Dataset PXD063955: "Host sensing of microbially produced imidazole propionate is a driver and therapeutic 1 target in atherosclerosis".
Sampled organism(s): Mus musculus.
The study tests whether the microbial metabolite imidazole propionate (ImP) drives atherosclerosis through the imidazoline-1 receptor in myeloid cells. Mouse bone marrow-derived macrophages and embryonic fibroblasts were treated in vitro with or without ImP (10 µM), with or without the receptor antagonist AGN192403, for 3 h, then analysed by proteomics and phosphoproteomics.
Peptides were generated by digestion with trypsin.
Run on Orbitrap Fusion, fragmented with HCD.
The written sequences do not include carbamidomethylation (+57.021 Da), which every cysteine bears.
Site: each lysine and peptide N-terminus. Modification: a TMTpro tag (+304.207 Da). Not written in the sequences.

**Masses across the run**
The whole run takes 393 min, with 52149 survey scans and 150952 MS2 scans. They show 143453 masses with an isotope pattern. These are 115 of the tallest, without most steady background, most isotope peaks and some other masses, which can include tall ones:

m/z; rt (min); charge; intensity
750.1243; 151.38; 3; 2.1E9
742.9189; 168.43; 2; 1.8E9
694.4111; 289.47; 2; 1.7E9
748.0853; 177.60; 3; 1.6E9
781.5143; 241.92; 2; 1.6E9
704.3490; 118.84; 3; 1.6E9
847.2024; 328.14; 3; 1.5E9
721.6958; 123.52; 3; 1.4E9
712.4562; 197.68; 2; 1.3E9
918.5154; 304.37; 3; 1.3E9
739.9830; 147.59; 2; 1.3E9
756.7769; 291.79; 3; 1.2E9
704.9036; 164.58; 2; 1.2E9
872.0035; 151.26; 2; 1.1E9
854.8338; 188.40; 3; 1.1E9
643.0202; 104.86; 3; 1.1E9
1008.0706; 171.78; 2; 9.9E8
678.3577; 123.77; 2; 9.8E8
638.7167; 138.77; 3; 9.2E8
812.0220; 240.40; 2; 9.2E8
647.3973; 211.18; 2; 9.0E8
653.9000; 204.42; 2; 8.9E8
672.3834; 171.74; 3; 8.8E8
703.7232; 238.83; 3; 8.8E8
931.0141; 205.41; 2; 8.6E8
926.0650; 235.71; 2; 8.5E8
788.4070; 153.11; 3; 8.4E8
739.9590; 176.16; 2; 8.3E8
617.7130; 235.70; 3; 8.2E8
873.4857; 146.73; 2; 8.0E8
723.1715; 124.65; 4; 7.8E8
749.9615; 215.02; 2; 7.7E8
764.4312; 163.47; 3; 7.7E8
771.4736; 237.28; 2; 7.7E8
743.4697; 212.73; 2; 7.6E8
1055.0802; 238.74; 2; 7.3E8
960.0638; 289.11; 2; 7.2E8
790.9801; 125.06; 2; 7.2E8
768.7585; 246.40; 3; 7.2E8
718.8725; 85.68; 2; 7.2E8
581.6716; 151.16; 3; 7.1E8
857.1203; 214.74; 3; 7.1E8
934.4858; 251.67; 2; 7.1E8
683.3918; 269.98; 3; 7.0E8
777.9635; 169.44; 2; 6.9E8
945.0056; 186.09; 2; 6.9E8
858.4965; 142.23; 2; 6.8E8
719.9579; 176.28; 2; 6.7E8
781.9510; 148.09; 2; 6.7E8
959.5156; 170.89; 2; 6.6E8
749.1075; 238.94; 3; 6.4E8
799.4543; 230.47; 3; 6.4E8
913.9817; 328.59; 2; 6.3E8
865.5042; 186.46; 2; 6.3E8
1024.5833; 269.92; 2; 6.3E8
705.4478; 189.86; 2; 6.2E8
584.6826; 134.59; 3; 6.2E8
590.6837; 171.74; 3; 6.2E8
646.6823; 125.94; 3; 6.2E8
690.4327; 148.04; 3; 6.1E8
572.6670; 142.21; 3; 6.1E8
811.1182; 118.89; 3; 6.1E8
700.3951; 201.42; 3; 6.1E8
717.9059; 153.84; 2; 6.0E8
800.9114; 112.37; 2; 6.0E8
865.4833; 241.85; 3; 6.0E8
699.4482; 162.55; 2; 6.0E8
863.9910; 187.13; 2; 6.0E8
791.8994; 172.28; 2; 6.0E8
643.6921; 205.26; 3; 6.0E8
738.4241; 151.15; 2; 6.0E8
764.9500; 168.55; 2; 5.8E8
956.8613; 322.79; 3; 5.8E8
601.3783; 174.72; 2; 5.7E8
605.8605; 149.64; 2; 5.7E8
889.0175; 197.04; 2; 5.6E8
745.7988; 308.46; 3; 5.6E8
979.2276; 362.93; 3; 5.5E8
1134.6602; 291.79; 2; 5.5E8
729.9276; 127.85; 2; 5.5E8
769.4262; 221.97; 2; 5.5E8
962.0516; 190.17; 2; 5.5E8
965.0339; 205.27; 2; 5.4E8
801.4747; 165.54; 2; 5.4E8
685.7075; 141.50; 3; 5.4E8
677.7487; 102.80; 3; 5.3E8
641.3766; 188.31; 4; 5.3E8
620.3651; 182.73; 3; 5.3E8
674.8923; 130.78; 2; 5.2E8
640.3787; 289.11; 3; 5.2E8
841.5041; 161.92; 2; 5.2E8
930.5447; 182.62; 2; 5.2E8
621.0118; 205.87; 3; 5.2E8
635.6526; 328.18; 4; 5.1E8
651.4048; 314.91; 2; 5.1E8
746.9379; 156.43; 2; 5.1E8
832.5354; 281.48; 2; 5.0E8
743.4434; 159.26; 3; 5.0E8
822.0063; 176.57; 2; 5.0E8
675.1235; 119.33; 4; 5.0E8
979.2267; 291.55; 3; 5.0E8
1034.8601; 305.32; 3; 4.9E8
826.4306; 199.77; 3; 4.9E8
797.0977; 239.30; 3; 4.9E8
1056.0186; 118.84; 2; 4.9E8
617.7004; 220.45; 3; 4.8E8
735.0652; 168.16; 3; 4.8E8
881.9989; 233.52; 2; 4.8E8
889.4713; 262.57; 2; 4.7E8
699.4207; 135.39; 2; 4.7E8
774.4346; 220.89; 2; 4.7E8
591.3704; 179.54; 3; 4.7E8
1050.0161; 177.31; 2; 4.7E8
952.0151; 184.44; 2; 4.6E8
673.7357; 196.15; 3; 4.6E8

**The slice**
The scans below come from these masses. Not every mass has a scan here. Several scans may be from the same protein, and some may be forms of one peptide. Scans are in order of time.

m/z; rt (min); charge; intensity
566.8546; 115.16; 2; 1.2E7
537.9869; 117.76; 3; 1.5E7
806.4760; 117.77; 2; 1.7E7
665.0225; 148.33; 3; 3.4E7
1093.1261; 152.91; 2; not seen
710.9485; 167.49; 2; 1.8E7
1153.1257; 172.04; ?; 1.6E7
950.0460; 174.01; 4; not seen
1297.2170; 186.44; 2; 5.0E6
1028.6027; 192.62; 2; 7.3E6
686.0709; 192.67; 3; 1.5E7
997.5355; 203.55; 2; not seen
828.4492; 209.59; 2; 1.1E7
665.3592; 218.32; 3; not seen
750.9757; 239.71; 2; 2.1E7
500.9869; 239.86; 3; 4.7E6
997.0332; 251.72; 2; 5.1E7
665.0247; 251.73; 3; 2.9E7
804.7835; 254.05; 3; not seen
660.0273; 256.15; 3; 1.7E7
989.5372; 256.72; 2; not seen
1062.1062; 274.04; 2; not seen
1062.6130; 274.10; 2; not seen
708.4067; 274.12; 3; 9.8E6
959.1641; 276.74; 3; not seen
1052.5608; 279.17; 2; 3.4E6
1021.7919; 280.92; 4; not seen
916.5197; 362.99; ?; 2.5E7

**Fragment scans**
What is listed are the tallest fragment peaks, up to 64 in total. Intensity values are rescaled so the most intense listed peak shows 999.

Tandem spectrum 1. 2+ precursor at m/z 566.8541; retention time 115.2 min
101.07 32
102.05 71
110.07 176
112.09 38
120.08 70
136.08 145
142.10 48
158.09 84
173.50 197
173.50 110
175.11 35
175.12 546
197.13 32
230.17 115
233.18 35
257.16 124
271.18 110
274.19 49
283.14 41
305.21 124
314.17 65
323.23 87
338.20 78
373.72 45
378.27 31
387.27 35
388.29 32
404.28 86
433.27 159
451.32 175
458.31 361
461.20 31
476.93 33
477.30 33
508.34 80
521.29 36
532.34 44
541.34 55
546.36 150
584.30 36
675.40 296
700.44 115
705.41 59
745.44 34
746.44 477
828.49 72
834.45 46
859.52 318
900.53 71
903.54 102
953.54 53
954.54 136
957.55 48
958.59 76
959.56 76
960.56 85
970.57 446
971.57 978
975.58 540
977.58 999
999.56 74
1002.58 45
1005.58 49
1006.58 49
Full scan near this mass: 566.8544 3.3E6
Suggested sequence: QLEAIVR
Conf.: 99%
Assignments: immonium Q (101.07) | immonium E (102.05) | immonium R-NH3 (112.09) | y1-NH3 (158.09) | y1 (175.12) | y2-NH3 (257.16) | y2 (274.19) | whole tag (305.21) | internal-LEA (314.17) | y3 (387.27) | b1 (433.27) | y4 (458.31) | b2 (546.36) | b3 (675.40) | y6 (700.44) | b4 (746.44) | b5 (859.52) | b6 (958.59)

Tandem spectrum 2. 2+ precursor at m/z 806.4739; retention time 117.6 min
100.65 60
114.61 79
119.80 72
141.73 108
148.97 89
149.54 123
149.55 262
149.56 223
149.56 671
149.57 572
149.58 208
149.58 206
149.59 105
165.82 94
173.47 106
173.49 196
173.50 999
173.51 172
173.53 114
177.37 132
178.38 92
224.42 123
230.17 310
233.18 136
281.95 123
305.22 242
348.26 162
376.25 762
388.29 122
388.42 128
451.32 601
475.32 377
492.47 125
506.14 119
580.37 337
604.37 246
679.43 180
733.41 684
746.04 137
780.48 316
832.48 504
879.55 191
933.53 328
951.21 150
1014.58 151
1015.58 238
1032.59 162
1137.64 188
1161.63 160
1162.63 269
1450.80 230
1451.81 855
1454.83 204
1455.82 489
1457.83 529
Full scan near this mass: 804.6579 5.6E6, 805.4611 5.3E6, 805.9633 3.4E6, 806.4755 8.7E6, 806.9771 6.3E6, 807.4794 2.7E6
Suggested sequence: AVEEVTVEK
Conf.: 99%
Assignments: whole tag (305.22) | a1 (348.26) | b1 (376.25) | y1 (451.32) | b2 (475.32) | y2 (580.37) | b3 (604.37) | y3 (679.43) | b4 (733.41) | y4 (780.48) | b5 (832.48) | y5 (879.55) | b6 (933.53) | b7-H2O (1014.58) | b7 (1032.59) | y7 (1137.64) | b8 (1161.63)

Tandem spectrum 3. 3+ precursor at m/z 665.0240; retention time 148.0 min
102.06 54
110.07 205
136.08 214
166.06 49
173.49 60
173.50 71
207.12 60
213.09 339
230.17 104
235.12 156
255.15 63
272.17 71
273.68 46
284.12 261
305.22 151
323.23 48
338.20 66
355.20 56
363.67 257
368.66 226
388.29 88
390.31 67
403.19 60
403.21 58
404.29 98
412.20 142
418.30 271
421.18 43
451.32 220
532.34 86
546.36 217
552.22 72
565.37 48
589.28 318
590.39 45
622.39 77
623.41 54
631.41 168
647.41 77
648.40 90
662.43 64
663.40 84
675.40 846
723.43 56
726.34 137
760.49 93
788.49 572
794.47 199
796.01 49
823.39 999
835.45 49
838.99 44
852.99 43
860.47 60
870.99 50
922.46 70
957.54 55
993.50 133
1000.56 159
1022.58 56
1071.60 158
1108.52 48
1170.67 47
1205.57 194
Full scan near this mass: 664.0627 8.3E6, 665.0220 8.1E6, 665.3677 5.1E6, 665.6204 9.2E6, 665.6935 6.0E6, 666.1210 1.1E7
Suggested sequence: LQELPDAVPHGEMPR
Conf.: 99%
Assignments: immonium E (102.06) | immonium H (110.07) | internal-PH-CO (207.12) | internal-PD (213.09) | internal-PH (235.12) | y2-NH3 (255.15) | y2 (272.17) | internal-PDA (284.12) | whole tag (305.22) | y6(2+) (363.67) | a1 (390.31) | y7-H2O(2+) (403.19) | y3 (403.21) | y7(2+) (412.20) | b1 (418.30) | internal-PHGE (421.18) | b2 (546.36) | internal-PHGEM (552.22) | y5 (589.28) | a3 (647.41) | b3 (675.40) | y6 (726.34) | a4 (760.49) | b4 (788.49) | y7 (823.39) | y8 (922.46) | y9 (993.50) | b6 (1000.56) | b7 (1071.60) | y10 (1108.52) | b8 (1170.67) | y11 (1205.57)

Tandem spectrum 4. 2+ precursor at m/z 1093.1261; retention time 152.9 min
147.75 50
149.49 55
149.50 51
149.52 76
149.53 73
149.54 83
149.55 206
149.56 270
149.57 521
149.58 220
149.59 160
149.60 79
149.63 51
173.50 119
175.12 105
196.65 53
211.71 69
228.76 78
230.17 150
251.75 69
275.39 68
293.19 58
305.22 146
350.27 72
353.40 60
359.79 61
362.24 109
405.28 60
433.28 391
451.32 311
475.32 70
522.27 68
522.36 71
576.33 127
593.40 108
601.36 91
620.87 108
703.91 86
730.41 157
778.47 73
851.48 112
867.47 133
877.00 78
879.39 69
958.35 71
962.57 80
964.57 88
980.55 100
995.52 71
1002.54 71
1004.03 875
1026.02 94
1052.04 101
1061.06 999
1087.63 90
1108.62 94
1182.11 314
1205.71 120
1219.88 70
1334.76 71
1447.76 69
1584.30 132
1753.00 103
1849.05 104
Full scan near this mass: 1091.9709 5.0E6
Suggested sequence: QPAEHLQLLEEAAK
Conf.: 99%
Assignments: whole tag (305.22) | a1 (405.28) | b1 (433.28) | y1 (451.32) | y2 (522.36) | y3 (593.40) | b3 (601.36) | b4 (730.41) | y5 (851.48) | b5 (867.47) | y13(2+) (877.00) | y6 (964.57) | b6 (980.55) | b7 (1108.62) | y8 (1205.71) | b9 (1334.76) | y13 (1753.00)

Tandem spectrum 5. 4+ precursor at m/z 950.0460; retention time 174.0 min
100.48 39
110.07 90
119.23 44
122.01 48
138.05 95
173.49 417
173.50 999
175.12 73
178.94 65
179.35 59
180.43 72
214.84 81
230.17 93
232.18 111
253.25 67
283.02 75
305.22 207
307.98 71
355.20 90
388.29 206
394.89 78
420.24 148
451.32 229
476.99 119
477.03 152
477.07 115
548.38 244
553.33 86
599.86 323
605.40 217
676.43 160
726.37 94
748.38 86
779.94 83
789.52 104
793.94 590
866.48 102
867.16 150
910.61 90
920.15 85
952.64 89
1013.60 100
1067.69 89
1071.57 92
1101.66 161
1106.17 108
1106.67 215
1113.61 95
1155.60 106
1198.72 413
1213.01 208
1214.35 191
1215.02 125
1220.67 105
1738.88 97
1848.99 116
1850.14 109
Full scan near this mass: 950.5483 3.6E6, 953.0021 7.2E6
Suggested sequence: DVNDTASFKPPEVASKPPGASLAGPK
Conf.: 90%
Assignments: whole tag (305.22) | b1 (420.24) | y1 (451.32) | y2 (548.38) | y10(2+) (599.86) | y3 (605.40) | y4 (676.43) | b4 (748.38) | y5 (789.52) | b9(2+) (793.94) | b16(3+) (867.16) | y9 (1101.66) | y17(2+) (1106.17) | y17(2+) iso1 (1106.67) | y10 (1198.72)

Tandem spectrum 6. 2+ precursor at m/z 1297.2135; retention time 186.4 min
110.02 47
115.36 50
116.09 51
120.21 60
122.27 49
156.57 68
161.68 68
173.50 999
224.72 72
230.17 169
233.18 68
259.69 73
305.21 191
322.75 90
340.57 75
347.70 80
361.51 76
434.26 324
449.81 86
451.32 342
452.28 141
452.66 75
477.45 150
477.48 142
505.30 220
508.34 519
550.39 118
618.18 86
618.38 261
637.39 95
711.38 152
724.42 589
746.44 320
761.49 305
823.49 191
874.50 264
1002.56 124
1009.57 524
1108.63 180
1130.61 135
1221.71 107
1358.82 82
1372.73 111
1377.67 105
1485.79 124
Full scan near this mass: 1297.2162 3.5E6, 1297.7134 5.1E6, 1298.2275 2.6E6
Suggested sequence: EAIQQQQNQLVWVSEGK
Conf.: 99%
Assignments: whole tag (305.21) | b1 (434.26) | y1 (451.32) | b2 (505.30) | y2 (508.34) | b3 (618.38) | y3 (637.39) | y4 (724.42) | b4 (746.44) | y5 (823.49) | b5 (874.50) | b6 (1002.56) | y6 (1009.57) | y7 (1108.63) | b7 (1130.61) | y8 (1221.71) | b9 (1372.73) | b10 (1485.79)

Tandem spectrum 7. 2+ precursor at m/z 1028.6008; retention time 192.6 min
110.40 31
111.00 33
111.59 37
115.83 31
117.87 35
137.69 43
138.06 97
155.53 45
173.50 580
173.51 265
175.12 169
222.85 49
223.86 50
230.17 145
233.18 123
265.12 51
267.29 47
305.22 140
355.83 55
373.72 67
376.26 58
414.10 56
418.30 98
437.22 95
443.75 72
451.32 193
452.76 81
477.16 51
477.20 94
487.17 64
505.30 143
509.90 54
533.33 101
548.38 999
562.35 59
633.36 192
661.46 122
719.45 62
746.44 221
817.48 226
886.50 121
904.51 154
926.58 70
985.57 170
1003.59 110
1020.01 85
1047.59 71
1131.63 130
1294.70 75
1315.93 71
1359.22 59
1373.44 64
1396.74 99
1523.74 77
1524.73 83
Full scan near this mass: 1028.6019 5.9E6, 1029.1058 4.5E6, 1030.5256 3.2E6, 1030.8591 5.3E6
Suggested sequence: AEQLASVQYTLPK
Conf.: 99%
Assignments: internal-YT (265.12) | whole tag (305.22) | b1 (376.26) | y1 (451.32) | b2 (505.30) | y2 (548.38) | b3 (633.36) | y3 (661.46) | b4 (746.44) | b5 (817.48) | b6-H2O (886.50) | b6 (904.51) | b7-H2O (985.57) | b7 (1003.59) | b8 (1131.63) | b9 (1294.70)

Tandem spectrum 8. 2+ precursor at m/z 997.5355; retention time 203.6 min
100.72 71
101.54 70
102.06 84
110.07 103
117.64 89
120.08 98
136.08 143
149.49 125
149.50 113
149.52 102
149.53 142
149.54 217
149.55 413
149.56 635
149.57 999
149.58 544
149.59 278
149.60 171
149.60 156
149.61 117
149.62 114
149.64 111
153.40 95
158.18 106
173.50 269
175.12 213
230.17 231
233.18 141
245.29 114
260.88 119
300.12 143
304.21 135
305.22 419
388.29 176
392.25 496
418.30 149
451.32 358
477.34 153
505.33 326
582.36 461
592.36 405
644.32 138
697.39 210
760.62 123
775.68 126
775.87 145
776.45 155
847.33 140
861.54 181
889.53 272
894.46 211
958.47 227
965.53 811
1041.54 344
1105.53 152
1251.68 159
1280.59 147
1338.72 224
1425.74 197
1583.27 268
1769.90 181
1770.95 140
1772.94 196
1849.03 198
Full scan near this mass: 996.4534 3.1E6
Suggested sequence: SISPSIFGGM[Oxidation]DMK
Conf.: 99%
Assignments: immonium F (120.08) | whole tag (305.22) | b1 (392.25) | y1 (451.32) | a2 (477.34) | b2 (505.33) | y2 (582.36) | b3 (592.36) | y9-H2O(2+) (644.32) | y3 (697.39) | b5 (776.45) | a6 (861.54) | b6 (889.53) | y6 (958.47) | precursor-CH4SO(2+) (965.53) | y7-CH4SO (1041.54) | y7 (1105.53) | y10-CH4SO (1338.72) | y11-CH4SO (1425.74)

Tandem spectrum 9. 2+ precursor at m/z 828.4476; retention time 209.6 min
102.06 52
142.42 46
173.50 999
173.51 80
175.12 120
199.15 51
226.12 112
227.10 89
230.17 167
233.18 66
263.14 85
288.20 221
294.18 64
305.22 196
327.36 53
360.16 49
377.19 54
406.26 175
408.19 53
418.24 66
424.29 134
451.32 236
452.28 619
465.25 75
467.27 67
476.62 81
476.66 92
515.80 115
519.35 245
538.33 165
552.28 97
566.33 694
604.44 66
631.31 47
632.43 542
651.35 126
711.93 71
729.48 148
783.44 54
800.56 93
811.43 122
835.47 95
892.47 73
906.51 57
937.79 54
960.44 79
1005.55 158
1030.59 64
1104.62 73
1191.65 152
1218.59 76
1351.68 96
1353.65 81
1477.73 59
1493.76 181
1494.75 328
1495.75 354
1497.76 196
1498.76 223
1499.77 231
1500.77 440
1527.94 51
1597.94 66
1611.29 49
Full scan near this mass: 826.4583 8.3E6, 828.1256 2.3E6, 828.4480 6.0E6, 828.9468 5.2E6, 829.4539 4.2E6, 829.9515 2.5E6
Suggested sequence: CSVLAAANSVFGR
Conf.: 90%
Assignments: y1 (175.12) | whole tag (305.22) | b1 (465.25) | b2 (552.28) | b3 (651.35) | b5 (835.47) | y9 (892.47) | b6 (906.51) | y10 (1005.55) | y11 (1104.62) | y12 (1191.65)

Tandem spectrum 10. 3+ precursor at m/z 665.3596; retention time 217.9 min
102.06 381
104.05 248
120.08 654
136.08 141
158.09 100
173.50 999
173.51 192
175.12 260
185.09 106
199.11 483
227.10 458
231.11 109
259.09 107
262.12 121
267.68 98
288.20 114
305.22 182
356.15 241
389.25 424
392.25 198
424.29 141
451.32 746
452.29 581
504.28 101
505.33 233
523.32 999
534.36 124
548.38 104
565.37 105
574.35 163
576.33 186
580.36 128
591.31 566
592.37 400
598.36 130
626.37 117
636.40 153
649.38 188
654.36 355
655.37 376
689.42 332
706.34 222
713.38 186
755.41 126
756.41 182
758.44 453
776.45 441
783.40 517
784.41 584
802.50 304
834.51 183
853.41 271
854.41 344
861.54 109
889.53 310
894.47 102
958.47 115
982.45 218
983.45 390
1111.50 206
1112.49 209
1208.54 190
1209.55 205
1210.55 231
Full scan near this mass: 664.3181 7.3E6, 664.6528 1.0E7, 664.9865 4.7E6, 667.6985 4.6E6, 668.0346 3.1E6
The same neutral mass as scan 8, at another charge, but 14 min later. A modification may sit on another residue here, which would move the fragments between the two sites. The peaks in common include that scan's b1, b2, b3, b5, b6, y1 and y6.
Suggested sequence: SISPSIFGGMDM[Oxidation]K
Conf.: 99%
Assignments: immonium M (104.05) | immonium F (120.08) | internal-FGG (262.12) | whole tag (305.22) | b1 (392.25) | y1 (451.32) | b2 (505.33) | y2-CH4SO (534.36) | b3-H2O (574.35) | b3 (592.37) | y2 (598.36) | y3-CH4SO (649.38) | b4 (689.42) | y3 (713.38) | b5-H2O (758.44) | b5 (776.45) | a6 (861.54) | b6 (889.53) | y6-CH4SO (894.47) | y6 (958.47)
Probable second peptide in the scan: FAMEPEEFDSDTLR/3 at m/z 664.32, with y1 (175.12) | y2 (288.20) | y3 (389.25) | y4 (504.28) | b2 (523.32) | y5 (591.31) | b3 (654.36) | y6 (706.34) | b4 (783.40) | y7 (853.41) | y8 (982.45) | y9 (1111.50) | y10 (1208.54)

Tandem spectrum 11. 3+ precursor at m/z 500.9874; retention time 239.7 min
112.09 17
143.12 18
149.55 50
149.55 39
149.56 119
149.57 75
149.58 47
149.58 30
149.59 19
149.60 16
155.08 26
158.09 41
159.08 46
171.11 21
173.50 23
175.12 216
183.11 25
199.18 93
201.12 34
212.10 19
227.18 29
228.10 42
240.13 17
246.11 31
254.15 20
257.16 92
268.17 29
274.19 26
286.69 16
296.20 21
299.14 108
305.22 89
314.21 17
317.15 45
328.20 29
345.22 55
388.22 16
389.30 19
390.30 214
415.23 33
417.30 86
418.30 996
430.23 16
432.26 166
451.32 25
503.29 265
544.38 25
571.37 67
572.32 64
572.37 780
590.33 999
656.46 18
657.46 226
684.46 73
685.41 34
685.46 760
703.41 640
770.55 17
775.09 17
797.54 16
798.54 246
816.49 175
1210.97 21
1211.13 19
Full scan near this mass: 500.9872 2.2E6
Suggested sequence: IPGIIISASAVR
Conf.: 99%
Assignments: immonium R-NH3 (112.09) | internal-GI-CO (143.12) | internal-PG (155.08) | y1-NH3 (158.09) | internal-SA (159.08) | internal-GI (171.11) | y1 (175.12) | internal-IS-H2O (183.11) | internal-II-CO (199.18) | internal-IS (201.12) | internal-II (227.18) | internal-SAS-H2O (228.10) | internal-SAS (246.11) | y2-NH3 (257.16) | internal-PGI (268.17) | y2 (274.19) | internal-IIS-H2O (296.20) | whole tag (305.22) | internal-IIS (314.21) | internal-SASA (317.15) | y3-NH3 (328.20) | y3 (345.22) | a1 (390.30) | y4-NH3 (415.23) | b1 (418.30) | y4 (432.26) | y5 (503.29) | a3 (544.38) | y6-H2O (572.32) | b3 (572.37) | y6 (590.33) | a4 (657.46) | y7-H2O (685.41) | b4 (685.46) | y7 (703.41) | a5 (770.55) | b5 (798.54) | y8 (816.49)

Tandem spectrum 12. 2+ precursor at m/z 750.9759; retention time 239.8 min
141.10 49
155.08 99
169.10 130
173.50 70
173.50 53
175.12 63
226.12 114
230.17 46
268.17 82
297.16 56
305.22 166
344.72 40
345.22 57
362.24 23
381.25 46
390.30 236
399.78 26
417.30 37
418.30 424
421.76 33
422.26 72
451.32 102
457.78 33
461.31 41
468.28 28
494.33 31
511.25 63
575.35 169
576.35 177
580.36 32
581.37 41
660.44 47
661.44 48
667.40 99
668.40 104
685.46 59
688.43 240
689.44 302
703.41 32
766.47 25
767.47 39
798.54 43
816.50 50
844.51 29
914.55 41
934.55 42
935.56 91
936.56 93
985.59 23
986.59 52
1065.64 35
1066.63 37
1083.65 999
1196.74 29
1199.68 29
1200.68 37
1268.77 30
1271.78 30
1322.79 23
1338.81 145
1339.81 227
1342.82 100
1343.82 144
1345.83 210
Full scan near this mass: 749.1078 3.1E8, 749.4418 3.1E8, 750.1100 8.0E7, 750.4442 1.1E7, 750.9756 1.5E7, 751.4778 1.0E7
The same neutral mass as scan 11, at another charge and at about the same time. Recurring here: that scan's b1, b4, b5, y1, y3, y7 and y8.
Suggested sequence: IPGIIISASAVR
Conf.: 99%
Assignments: y1 (175.12) | internal-PGI (268.17) | whole tag (305.22) | y3 (345.22) | internal-PGII (381.25) | a1 (390.30) | b1 (418.30) | internal-PGIII (494.33) | internal-PGIIIS (581.37) | b4 (685.46) | y7 (703.41) | b5 (798.54) | y8 (816.50) | y10 (986.59) | y11-H2O (1065.64) | y11-NH3 (1066.63) | y11 (1083.65)

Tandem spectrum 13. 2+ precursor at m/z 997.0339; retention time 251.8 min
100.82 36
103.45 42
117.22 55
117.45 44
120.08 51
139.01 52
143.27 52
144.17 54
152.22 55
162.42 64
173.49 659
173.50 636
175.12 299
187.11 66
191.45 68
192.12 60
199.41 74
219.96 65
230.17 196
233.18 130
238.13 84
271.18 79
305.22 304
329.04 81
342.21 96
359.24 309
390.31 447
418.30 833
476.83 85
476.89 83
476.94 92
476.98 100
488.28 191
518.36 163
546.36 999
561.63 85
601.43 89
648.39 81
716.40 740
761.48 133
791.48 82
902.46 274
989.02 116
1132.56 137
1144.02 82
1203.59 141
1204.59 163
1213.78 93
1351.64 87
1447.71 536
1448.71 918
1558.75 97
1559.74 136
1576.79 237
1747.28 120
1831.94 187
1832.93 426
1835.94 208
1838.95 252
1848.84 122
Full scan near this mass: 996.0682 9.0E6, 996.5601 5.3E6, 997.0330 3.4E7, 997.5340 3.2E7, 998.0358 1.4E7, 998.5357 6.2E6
Suggested sequence: LQPFATEADVEEALR
Conf.: 99%
Assignments: immonium F (120.08) | y1 (175.12) | y2-NH3 (271.18) | whole tag (305.22) | y3-NH3 (342.21) | y3 (359.24) | a1 (390.31) | b1 (418.30) | y4 (488.28) | a2 (518.36) | b2 (546.36) | y6 (716.40) | y8 (902.46) | y10 (1132.56) | y11 (1203.59) | y11 iso1 (1204.59) | y13 (1447.71) | y13 iso1 (1448.71) | y14-NH3 (1558.75)

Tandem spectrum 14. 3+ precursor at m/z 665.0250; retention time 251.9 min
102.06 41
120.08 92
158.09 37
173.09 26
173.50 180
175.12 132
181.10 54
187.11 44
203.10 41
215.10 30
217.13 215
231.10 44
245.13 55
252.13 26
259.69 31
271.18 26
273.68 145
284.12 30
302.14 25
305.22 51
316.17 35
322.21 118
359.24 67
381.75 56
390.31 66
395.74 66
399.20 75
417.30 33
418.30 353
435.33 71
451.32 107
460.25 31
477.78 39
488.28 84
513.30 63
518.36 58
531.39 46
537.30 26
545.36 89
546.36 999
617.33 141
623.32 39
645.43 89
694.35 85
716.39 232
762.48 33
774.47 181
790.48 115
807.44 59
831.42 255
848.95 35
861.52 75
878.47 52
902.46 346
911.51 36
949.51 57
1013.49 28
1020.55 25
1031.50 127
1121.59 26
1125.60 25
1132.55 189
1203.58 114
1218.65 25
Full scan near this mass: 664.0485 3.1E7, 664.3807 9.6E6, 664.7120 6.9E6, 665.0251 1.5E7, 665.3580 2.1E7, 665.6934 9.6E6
The same neutral mass as scan 13, in a different charge state and at about the same time. The peaks in common include scan 13's b2, y1, y3, y4, y6, y8, y10 and y11.
Suggested sequence: LQPFATEADVEEALR
Conf.: 99%
Assignments: immonium E (102.06) | immonium F (120.08) | y1-NH3 (158.09) | internal-AT (173.09) | y1 (175.12) | internal-DV-CO (187.11) | internal-TE-CO (203.10) | internal-DV (215.10) | internal-PF-CO (217.13) | internal-TE (231.10) | internal-PF (245.13) | y2-NH3 (271.18) | internal-ATE-H2O (284.12) | internal-ATE (302.14) | whole tag (305.22) | internal-PFA (316.17) | y3 (359.24) | a1 (390.31) | b1 (418.30) | y4 (488.28) | a2 (518.36) | b2 (546.36) | y5 (617.33) | y6 (716.39) | a4 (762.48) | b4 (790.48) | y7 (831.42) | b5 (861.52) | y8 (902.46) | y9-H2O (1013.49) | y9 (1031.50) | y10 (1132.55) | y11 (1203.58)
Probable second peptide in the scan: IINEPTAAAIAYGLDR/3 at m/z 664.71, with y4 (460.25) | b2 (531.39) | y5 (623.32) | b3 (645.43) | y6 (694.35) | b4 (774.47) | y7 (807.44) | y8 (878.47) | y9 (949.51) | y10 (1020.55) | y11 (1121.59) | y12 (1218.65)

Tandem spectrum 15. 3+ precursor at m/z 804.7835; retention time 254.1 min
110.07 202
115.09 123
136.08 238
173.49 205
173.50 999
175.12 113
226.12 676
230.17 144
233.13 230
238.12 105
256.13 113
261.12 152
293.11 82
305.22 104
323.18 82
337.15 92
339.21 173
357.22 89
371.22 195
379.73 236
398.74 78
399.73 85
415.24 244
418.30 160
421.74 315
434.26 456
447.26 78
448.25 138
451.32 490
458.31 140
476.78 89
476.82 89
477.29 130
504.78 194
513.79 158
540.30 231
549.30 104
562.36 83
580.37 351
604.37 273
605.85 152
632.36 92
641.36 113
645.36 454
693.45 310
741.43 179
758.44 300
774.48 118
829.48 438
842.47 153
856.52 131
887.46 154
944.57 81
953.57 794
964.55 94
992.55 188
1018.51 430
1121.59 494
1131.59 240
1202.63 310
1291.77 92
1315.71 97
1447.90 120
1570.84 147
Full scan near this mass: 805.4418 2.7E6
Suggested sequence: EPNLAYEPQLPYIEK
Conf.: 99%
Assignments: immonium Y (136.08) | whole tag (305.22) | internal-PQL (339.21) | b1 (434.26) | y1 (451.32) | y5(2+) (477.29) | y2-H2O (562.36) | y2 (580.37) | b3 (645.36) | y3 (693.45) | b4 (758.44) | b5 (829.48) | y4 (856.52) | y5 (953.57) | a6 (964.55) | b6 (992.55) | b7 (1121.59) | y8 (1291.77)

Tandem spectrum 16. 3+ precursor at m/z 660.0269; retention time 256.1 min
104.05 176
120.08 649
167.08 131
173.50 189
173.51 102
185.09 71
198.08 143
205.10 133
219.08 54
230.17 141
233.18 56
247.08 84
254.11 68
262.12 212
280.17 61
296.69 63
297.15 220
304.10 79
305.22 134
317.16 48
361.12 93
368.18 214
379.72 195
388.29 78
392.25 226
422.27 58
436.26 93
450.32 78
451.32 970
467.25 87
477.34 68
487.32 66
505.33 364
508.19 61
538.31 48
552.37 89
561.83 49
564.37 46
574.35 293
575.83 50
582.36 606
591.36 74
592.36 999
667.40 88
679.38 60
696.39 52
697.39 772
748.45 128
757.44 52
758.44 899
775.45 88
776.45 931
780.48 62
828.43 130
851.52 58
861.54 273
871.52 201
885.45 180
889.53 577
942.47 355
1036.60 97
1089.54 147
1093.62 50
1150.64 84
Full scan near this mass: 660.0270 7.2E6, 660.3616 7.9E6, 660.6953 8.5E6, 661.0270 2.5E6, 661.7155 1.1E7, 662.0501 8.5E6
Against scan 8, this peptide measures about 16.00 Da lighter. Recurring here: that scan's b1, b2, b3, b5, b6, y1, y2 and y3. Shifted by that mass: scan 8's y6 to 942.47, y7 to 1089.54.
Suggested sequence: SISPSIFGGMDMK
Conf.: 99%
Assignments: immonium M (104.05) | immonium F (120.08) | internal-SP-H2O (167.08) | internal-SP (185.09) | internal-FG (205.10) | internal-MD-CO (219.08) | internal-MD (247.08) | internal-FGG (262.12) | internal-GMD (304.10) | whole tag (305.22) | internal-GGMD (361.12) | b1 (392.25) | y1 (451.32) | a2 (477.34) | b2-H2O (487.32) | b2 (505.33) | a3 (564.37) | b3-H2O (574.35) | y2 (582.36) | b3 (592.36) | y3-H2O (679.38) | y3 (697.39) | a5 (748.45) | b5-H2O (758.44) | b5 (776.45) | y4 (828.43) | a6 (861.54) | b6-H2O (871.52) | y5 (885.45) | b6 (889.53) | y6 (942.47) | b7 (1036.60) | y7 (1089.54) | b8 (1093.62) | b9 (1150.64)

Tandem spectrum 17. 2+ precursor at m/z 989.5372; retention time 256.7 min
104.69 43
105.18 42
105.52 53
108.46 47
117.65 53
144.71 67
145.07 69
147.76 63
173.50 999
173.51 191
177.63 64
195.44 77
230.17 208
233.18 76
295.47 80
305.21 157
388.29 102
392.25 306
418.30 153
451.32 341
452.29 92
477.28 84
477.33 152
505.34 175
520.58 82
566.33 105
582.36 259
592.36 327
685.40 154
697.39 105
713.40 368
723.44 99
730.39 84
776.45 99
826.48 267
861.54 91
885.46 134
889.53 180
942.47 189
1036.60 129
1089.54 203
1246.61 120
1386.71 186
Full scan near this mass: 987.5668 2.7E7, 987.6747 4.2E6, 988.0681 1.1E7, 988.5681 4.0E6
The same neutral mass as scan 16, in a different charge state. The peaks in common include that scan's b6, b7, y1, y2, y3, y5, y6 and y7.
Suggested sequence: SISPSIFGGMDMK
Conf.: 99%
Assignments: whole tag (305.21) | b1 (392.25) | y1 (451.32) | b2 (505.34) | y2 (582.36) | b3 (592.36) | y3 (697.39) | b5 (776.45) | a6 (861.54) | y5 (885.46) | b6 (889.53) | y6 (942.47) | b7 (1036.60) | y7 (1089.54) | y10 (1386.71)

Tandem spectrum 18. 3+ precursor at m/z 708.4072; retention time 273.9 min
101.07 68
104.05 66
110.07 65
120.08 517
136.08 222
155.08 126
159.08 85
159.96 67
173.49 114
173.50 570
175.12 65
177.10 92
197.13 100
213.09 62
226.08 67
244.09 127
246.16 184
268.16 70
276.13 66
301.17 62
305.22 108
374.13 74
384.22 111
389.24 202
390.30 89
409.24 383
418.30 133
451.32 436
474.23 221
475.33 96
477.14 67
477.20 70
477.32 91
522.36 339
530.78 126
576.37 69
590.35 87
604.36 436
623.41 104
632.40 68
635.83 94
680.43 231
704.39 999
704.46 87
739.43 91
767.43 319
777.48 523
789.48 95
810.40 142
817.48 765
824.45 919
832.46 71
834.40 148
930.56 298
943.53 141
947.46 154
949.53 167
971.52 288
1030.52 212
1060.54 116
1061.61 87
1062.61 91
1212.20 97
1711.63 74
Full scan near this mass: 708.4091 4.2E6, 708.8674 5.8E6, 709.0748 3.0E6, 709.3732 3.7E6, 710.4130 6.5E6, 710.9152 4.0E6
Suggested sequence: GDINLLMLGDPGTAK
Conf.: 99%
Assignments: immonium M (104.05) | whole tag (305.22) | y5(2+) (389.24) | y1 (451.32) | y2 (522.36) | b3 (590.35) | y3 (623.41) | y4 (680.43) | b4 (704.39) | y5 (777.48) | a5 (789.48) | b5 (817.48) | b6 (930.56) | y7 (949.53) | b7 (1061.61) | y8 (1062.61)
Probable second peptide in the scan: FNDEHIPDSPFVVPVASLSDDAR/4 at m/z 708.61, with y1 (175.12) | y2 (246.16) | b4 (810.40) | y8 (834.40) | b5 (947.46) | y10 (1030.52) | b6 (1060.54)

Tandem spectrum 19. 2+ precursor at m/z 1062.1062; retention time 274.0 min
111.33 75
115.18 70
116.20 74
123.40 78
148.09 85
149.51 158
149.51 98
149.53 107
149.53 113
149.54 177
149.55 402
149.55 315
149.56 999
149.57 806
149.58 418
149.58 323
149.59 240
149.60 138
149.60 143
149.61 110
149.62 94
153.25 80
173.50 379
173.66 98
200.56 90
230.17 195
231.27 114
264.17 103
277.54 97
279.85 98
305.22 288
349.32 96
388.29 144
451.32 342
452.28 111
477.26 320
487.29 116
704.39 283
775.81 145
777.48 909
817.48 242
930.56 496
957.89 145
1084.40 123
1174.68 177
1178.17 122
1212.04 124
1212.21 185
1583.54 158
Same neutral mass as scan 18, at another charge and at about the same time. Shared peaks include scan 18's b4, b5, b6, y1 and y5.
Suggested sequence: GDINLLMLGDPGTAK
Conf.: 99%
Assignments: whole tag (305.22) | y1 (451.32) | b2 (477.26) | b4 (704.39) | y5 (777.48) | b5 (817.48) | b6 (930.56) | b8 (1174.68)

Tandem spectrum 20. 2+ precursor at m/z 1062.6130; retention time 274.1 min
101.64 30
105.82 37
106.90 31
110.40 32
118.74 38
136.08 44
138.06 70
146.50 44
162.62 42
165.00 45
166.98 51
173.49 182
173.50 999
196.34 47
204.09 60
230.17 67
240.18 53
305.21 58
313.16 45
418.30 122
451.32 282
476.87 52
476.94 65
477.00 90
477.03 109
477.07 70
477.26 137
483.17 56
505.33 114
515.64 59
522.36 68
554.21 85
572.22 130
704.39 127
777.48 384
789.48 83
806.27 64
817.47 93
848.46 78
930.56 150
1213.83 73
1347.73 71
Suggested sequence: GDINLLMLGDPGTAK via the M+1 peak
Conf.: 99%
Assignments: whole tag (305.21) | y1 (451.32) | b2 (477.26) | y2-NH3 (505.33) | y2 (522.36) | b4 (704.39) | y5 (777.48) | a5 (789.48) | b5 (817.47) | b6 (930.56)

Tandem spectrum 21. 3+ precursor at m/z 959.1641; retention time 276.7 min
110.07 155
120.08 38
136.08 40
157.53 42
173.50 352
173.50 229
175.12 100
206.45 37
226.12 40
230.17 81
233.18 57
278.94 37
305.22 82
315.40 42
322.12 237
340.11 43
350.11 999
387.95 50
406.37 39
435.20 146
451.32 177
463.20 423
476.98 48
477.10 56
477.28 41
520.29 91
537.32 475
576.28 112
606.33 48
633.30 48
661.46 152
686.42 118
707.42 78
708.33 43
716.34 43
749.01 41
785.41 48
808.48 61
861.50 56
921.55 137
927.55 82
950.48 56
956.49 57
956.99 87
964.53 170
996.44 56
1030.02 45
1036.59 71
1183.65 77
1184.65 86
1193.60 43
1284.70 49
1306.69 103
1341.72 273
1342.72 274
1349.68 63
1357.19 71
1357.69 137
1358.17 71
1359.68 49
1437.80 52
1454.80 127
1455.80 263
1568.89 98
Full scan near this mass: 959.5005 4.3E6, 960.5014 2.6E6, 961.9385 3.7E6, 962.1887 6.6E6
Suggested sequence: WDETKGEDNIDFMPTILSR
Conf.: 90%
Assignments: immonium F (120.08) | y1 (175.12) | whole tag (305.22) | b2 (606.33) | y6 (686.42) | b8(2+) (785.41) | b11(2+) (956.49) | b11(2+) iso1 (956.99) | y8 (964.53) | b12(2+) (1030.02) | y11 (1306.69) | b7 (1454.80)

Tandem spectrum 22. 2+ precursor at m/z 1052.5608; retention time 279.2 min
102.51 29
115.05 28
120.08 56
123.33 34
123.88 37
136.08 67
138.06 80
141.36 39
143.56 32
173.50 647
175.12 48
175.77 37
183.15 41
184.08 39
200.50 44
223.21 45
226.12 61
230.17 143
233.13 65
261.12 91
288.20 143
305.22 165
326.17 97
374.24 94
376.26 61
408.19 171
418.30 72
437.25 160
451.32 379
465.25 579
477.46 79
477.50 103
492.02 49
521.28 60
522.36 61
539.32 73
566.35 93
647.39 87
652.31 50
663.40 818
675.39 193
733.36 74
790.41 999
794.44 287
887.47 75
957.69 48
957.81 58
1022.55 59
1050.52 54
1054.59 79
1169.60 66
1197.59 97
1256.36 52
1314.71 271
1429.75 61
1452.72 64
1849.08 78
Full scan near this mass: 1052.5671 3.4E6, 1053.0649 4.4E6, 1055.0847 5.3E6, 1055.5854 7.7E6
Suggested sequence: CPLDPYFIMPDK
Conf.: 99%
Assignments: immonium F (120.08) | immonium Y (136.08) | internal-PY-CO (233.13) | internal-PY (261.12) | whole tag (305.22) | internal-PLD (326.17) | internal-PYF (408.19) | a1 (437.25) | y1 (451.32) | b1 (465.25) | internal-PYFI (521.28) | y2 (566.35) | a3 (647.39) | internal-PYFIM (652.31) | y3 (663.40) | b3 (675.39) | internal-PLDPYF (733.36) | b4 (790.41) | y4 (794.44) | b5 (887.47) | b6 (1050.52) | y6 (1054.59) | a7 (1169.60) | b7 (1197.59) | y8 (1314.71) | y9 (1429.75)

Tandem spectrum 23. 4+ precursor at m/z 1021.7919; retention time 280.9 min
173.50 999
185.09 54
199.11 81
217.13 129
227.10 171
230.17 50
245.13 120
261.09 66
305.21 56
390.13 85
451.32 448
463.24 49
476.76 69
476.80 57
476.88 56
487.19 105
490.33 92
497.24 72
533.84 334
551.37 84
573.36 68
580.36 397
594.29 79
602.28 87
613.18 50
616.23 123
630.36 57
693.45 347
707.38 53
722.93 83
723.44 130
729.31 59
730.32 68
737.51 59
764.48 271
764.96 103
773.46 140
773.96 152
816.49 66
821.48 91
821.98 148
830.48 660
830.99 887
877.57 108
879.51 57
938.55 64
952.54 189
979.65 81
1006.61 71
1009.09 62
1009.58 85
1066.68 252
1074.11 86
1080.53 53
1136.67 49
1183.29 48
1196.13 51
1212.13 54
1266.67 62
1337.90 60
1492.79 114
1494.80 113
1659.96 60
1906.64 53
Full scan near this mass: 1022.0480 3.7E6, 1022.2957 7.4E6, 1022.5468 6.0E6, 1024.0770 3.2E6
Suggested sequence: KLESPPPSTNPFLEDETTPEMEELALEK
Conf.: 99%
Assignments: internal-SP (185.09) | internal-TP (199.11) | internal-PF-CO (217.13) | internal-PE (227.10) | internal-PF (245.13) | internal-EM (261.09) | whole tag (305.21) | internal-EME (390.13) | y1 (451.32) | internal-PEME (487.19) | b3(2+) (490.33) | internal-PPSTN (497.24) | b4(2+) (533.84) | b5-H2O(2+) (573.36) | y2 (580.36) | internal-PPPSTN (594.29) | internal-PFLED (602.28) | internal-PEMEE (616.23) | y3 (693.45) | b8(2+) (722.93) | internal-PEMEEL (729.31) | b1 (737.51) | y4 (764.48) | b9-NH3(2+) (764.96) | b9(2+) (773.46) | b9(2+) iso1 (773.96) | b10-H2O(2+) (821.48) | b10-H2O(2+) iso1 (821.98) | b10(2+) (830.48) | b10(2+) iso1 (830.99) | y5 (877.57) | b12(2+) (952.54) | b3 (979.65) | y6 (1006.61) | b13(2+) (1009.09) | b4 (1066.68) | y10 (1492.79) | b10 (1659.96)

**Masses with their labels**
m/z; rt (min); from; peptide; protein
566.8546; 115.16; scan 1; QLEAIVR; Mcm5
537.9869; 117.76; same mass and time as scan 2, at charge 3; AVEEVTVEK; Tjp1
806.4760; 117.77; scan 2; AVEEVTVEK; Tjp1
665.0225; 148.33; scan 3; LQELPDAVPHGEMPR; Mcm5
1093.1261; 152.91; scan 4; QPAEHLQLLEEAAK; Mcm5
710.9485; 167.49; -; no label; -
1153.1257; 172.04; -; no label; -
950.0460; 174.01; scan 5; DVNDTASFKPPEVASKPPGASLAGPK; Tjp1
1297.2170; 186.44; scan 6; EAIQQQQNQLVWVSEGK; Tjp1
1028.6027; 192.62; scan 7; AEQLASVQYTLPK; Tjp1
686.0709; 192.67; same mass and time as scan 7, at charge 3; AEQLASVQYTLPK; Tjp1
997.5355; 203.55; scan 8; SISPSIFGGM[Oxidation]DMK; Mcm5
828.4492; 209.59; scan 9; CSVLAAANSVFGR; Mcm5
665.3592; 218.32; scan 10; SISPSIFGGMDM[Oxidation]K; Mcm5
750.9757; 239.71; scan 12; IPGIIISASAVR; Mcm5
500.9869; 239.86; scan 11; IPGIIISASAVR; Mcm5
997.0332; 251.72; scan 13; LQPFATEADVEEALR; Mcm5
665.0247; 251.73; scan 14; LQPFATEADVEEALR; Mcm5
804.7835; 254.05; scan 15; EPNLAYEPQLPYIEK; Tjp1
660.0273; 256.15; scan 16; SISPSIFGGMDMK; Mcm5
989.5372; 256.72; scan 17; SISPSIFGGMDMK; Mcm5
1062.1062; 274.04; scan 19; GDINLLMLGDPGTAK; Mcm5
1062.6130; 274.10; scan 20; GDINLLMLGDPGTAK via the M+1 peak; Mcm5
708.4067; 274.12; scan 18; GDINLLMLGDPGTAK; Mcm5
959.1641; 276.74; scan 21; WDETKGEDNIDFMPTILSR; Mcm5
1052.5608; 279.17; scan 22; CPLDPYFIMPDK; Mcm5
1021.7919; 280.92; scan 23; KLESPPPSTNPFLEDETTPEMEELALEK; Vps53
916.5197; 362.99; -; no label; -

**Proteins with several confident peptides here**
- Scans 1, 3, 4, 8, 9, 10, 11, 12, 13, 14, 16, 17, 18, 19, 20, 21 and 22: 10 peptides of DNA replication licensing factor MCM5 (Mcm5, P49718). These scans cover residues 91-104, 151-162, 207-218, 229-243, 338-350, 373-387, 482-513, 612-618 and 628-642 of its 734 residues.
- Scans 2, 5, 6, 7 and 15: 5 peptides of Tight junction protein 1 (Tjp1, P39447). These scans cover residues 366-374, 580-592, 788-804, 1034-1048 and 1283-1308 of its 1745 residues.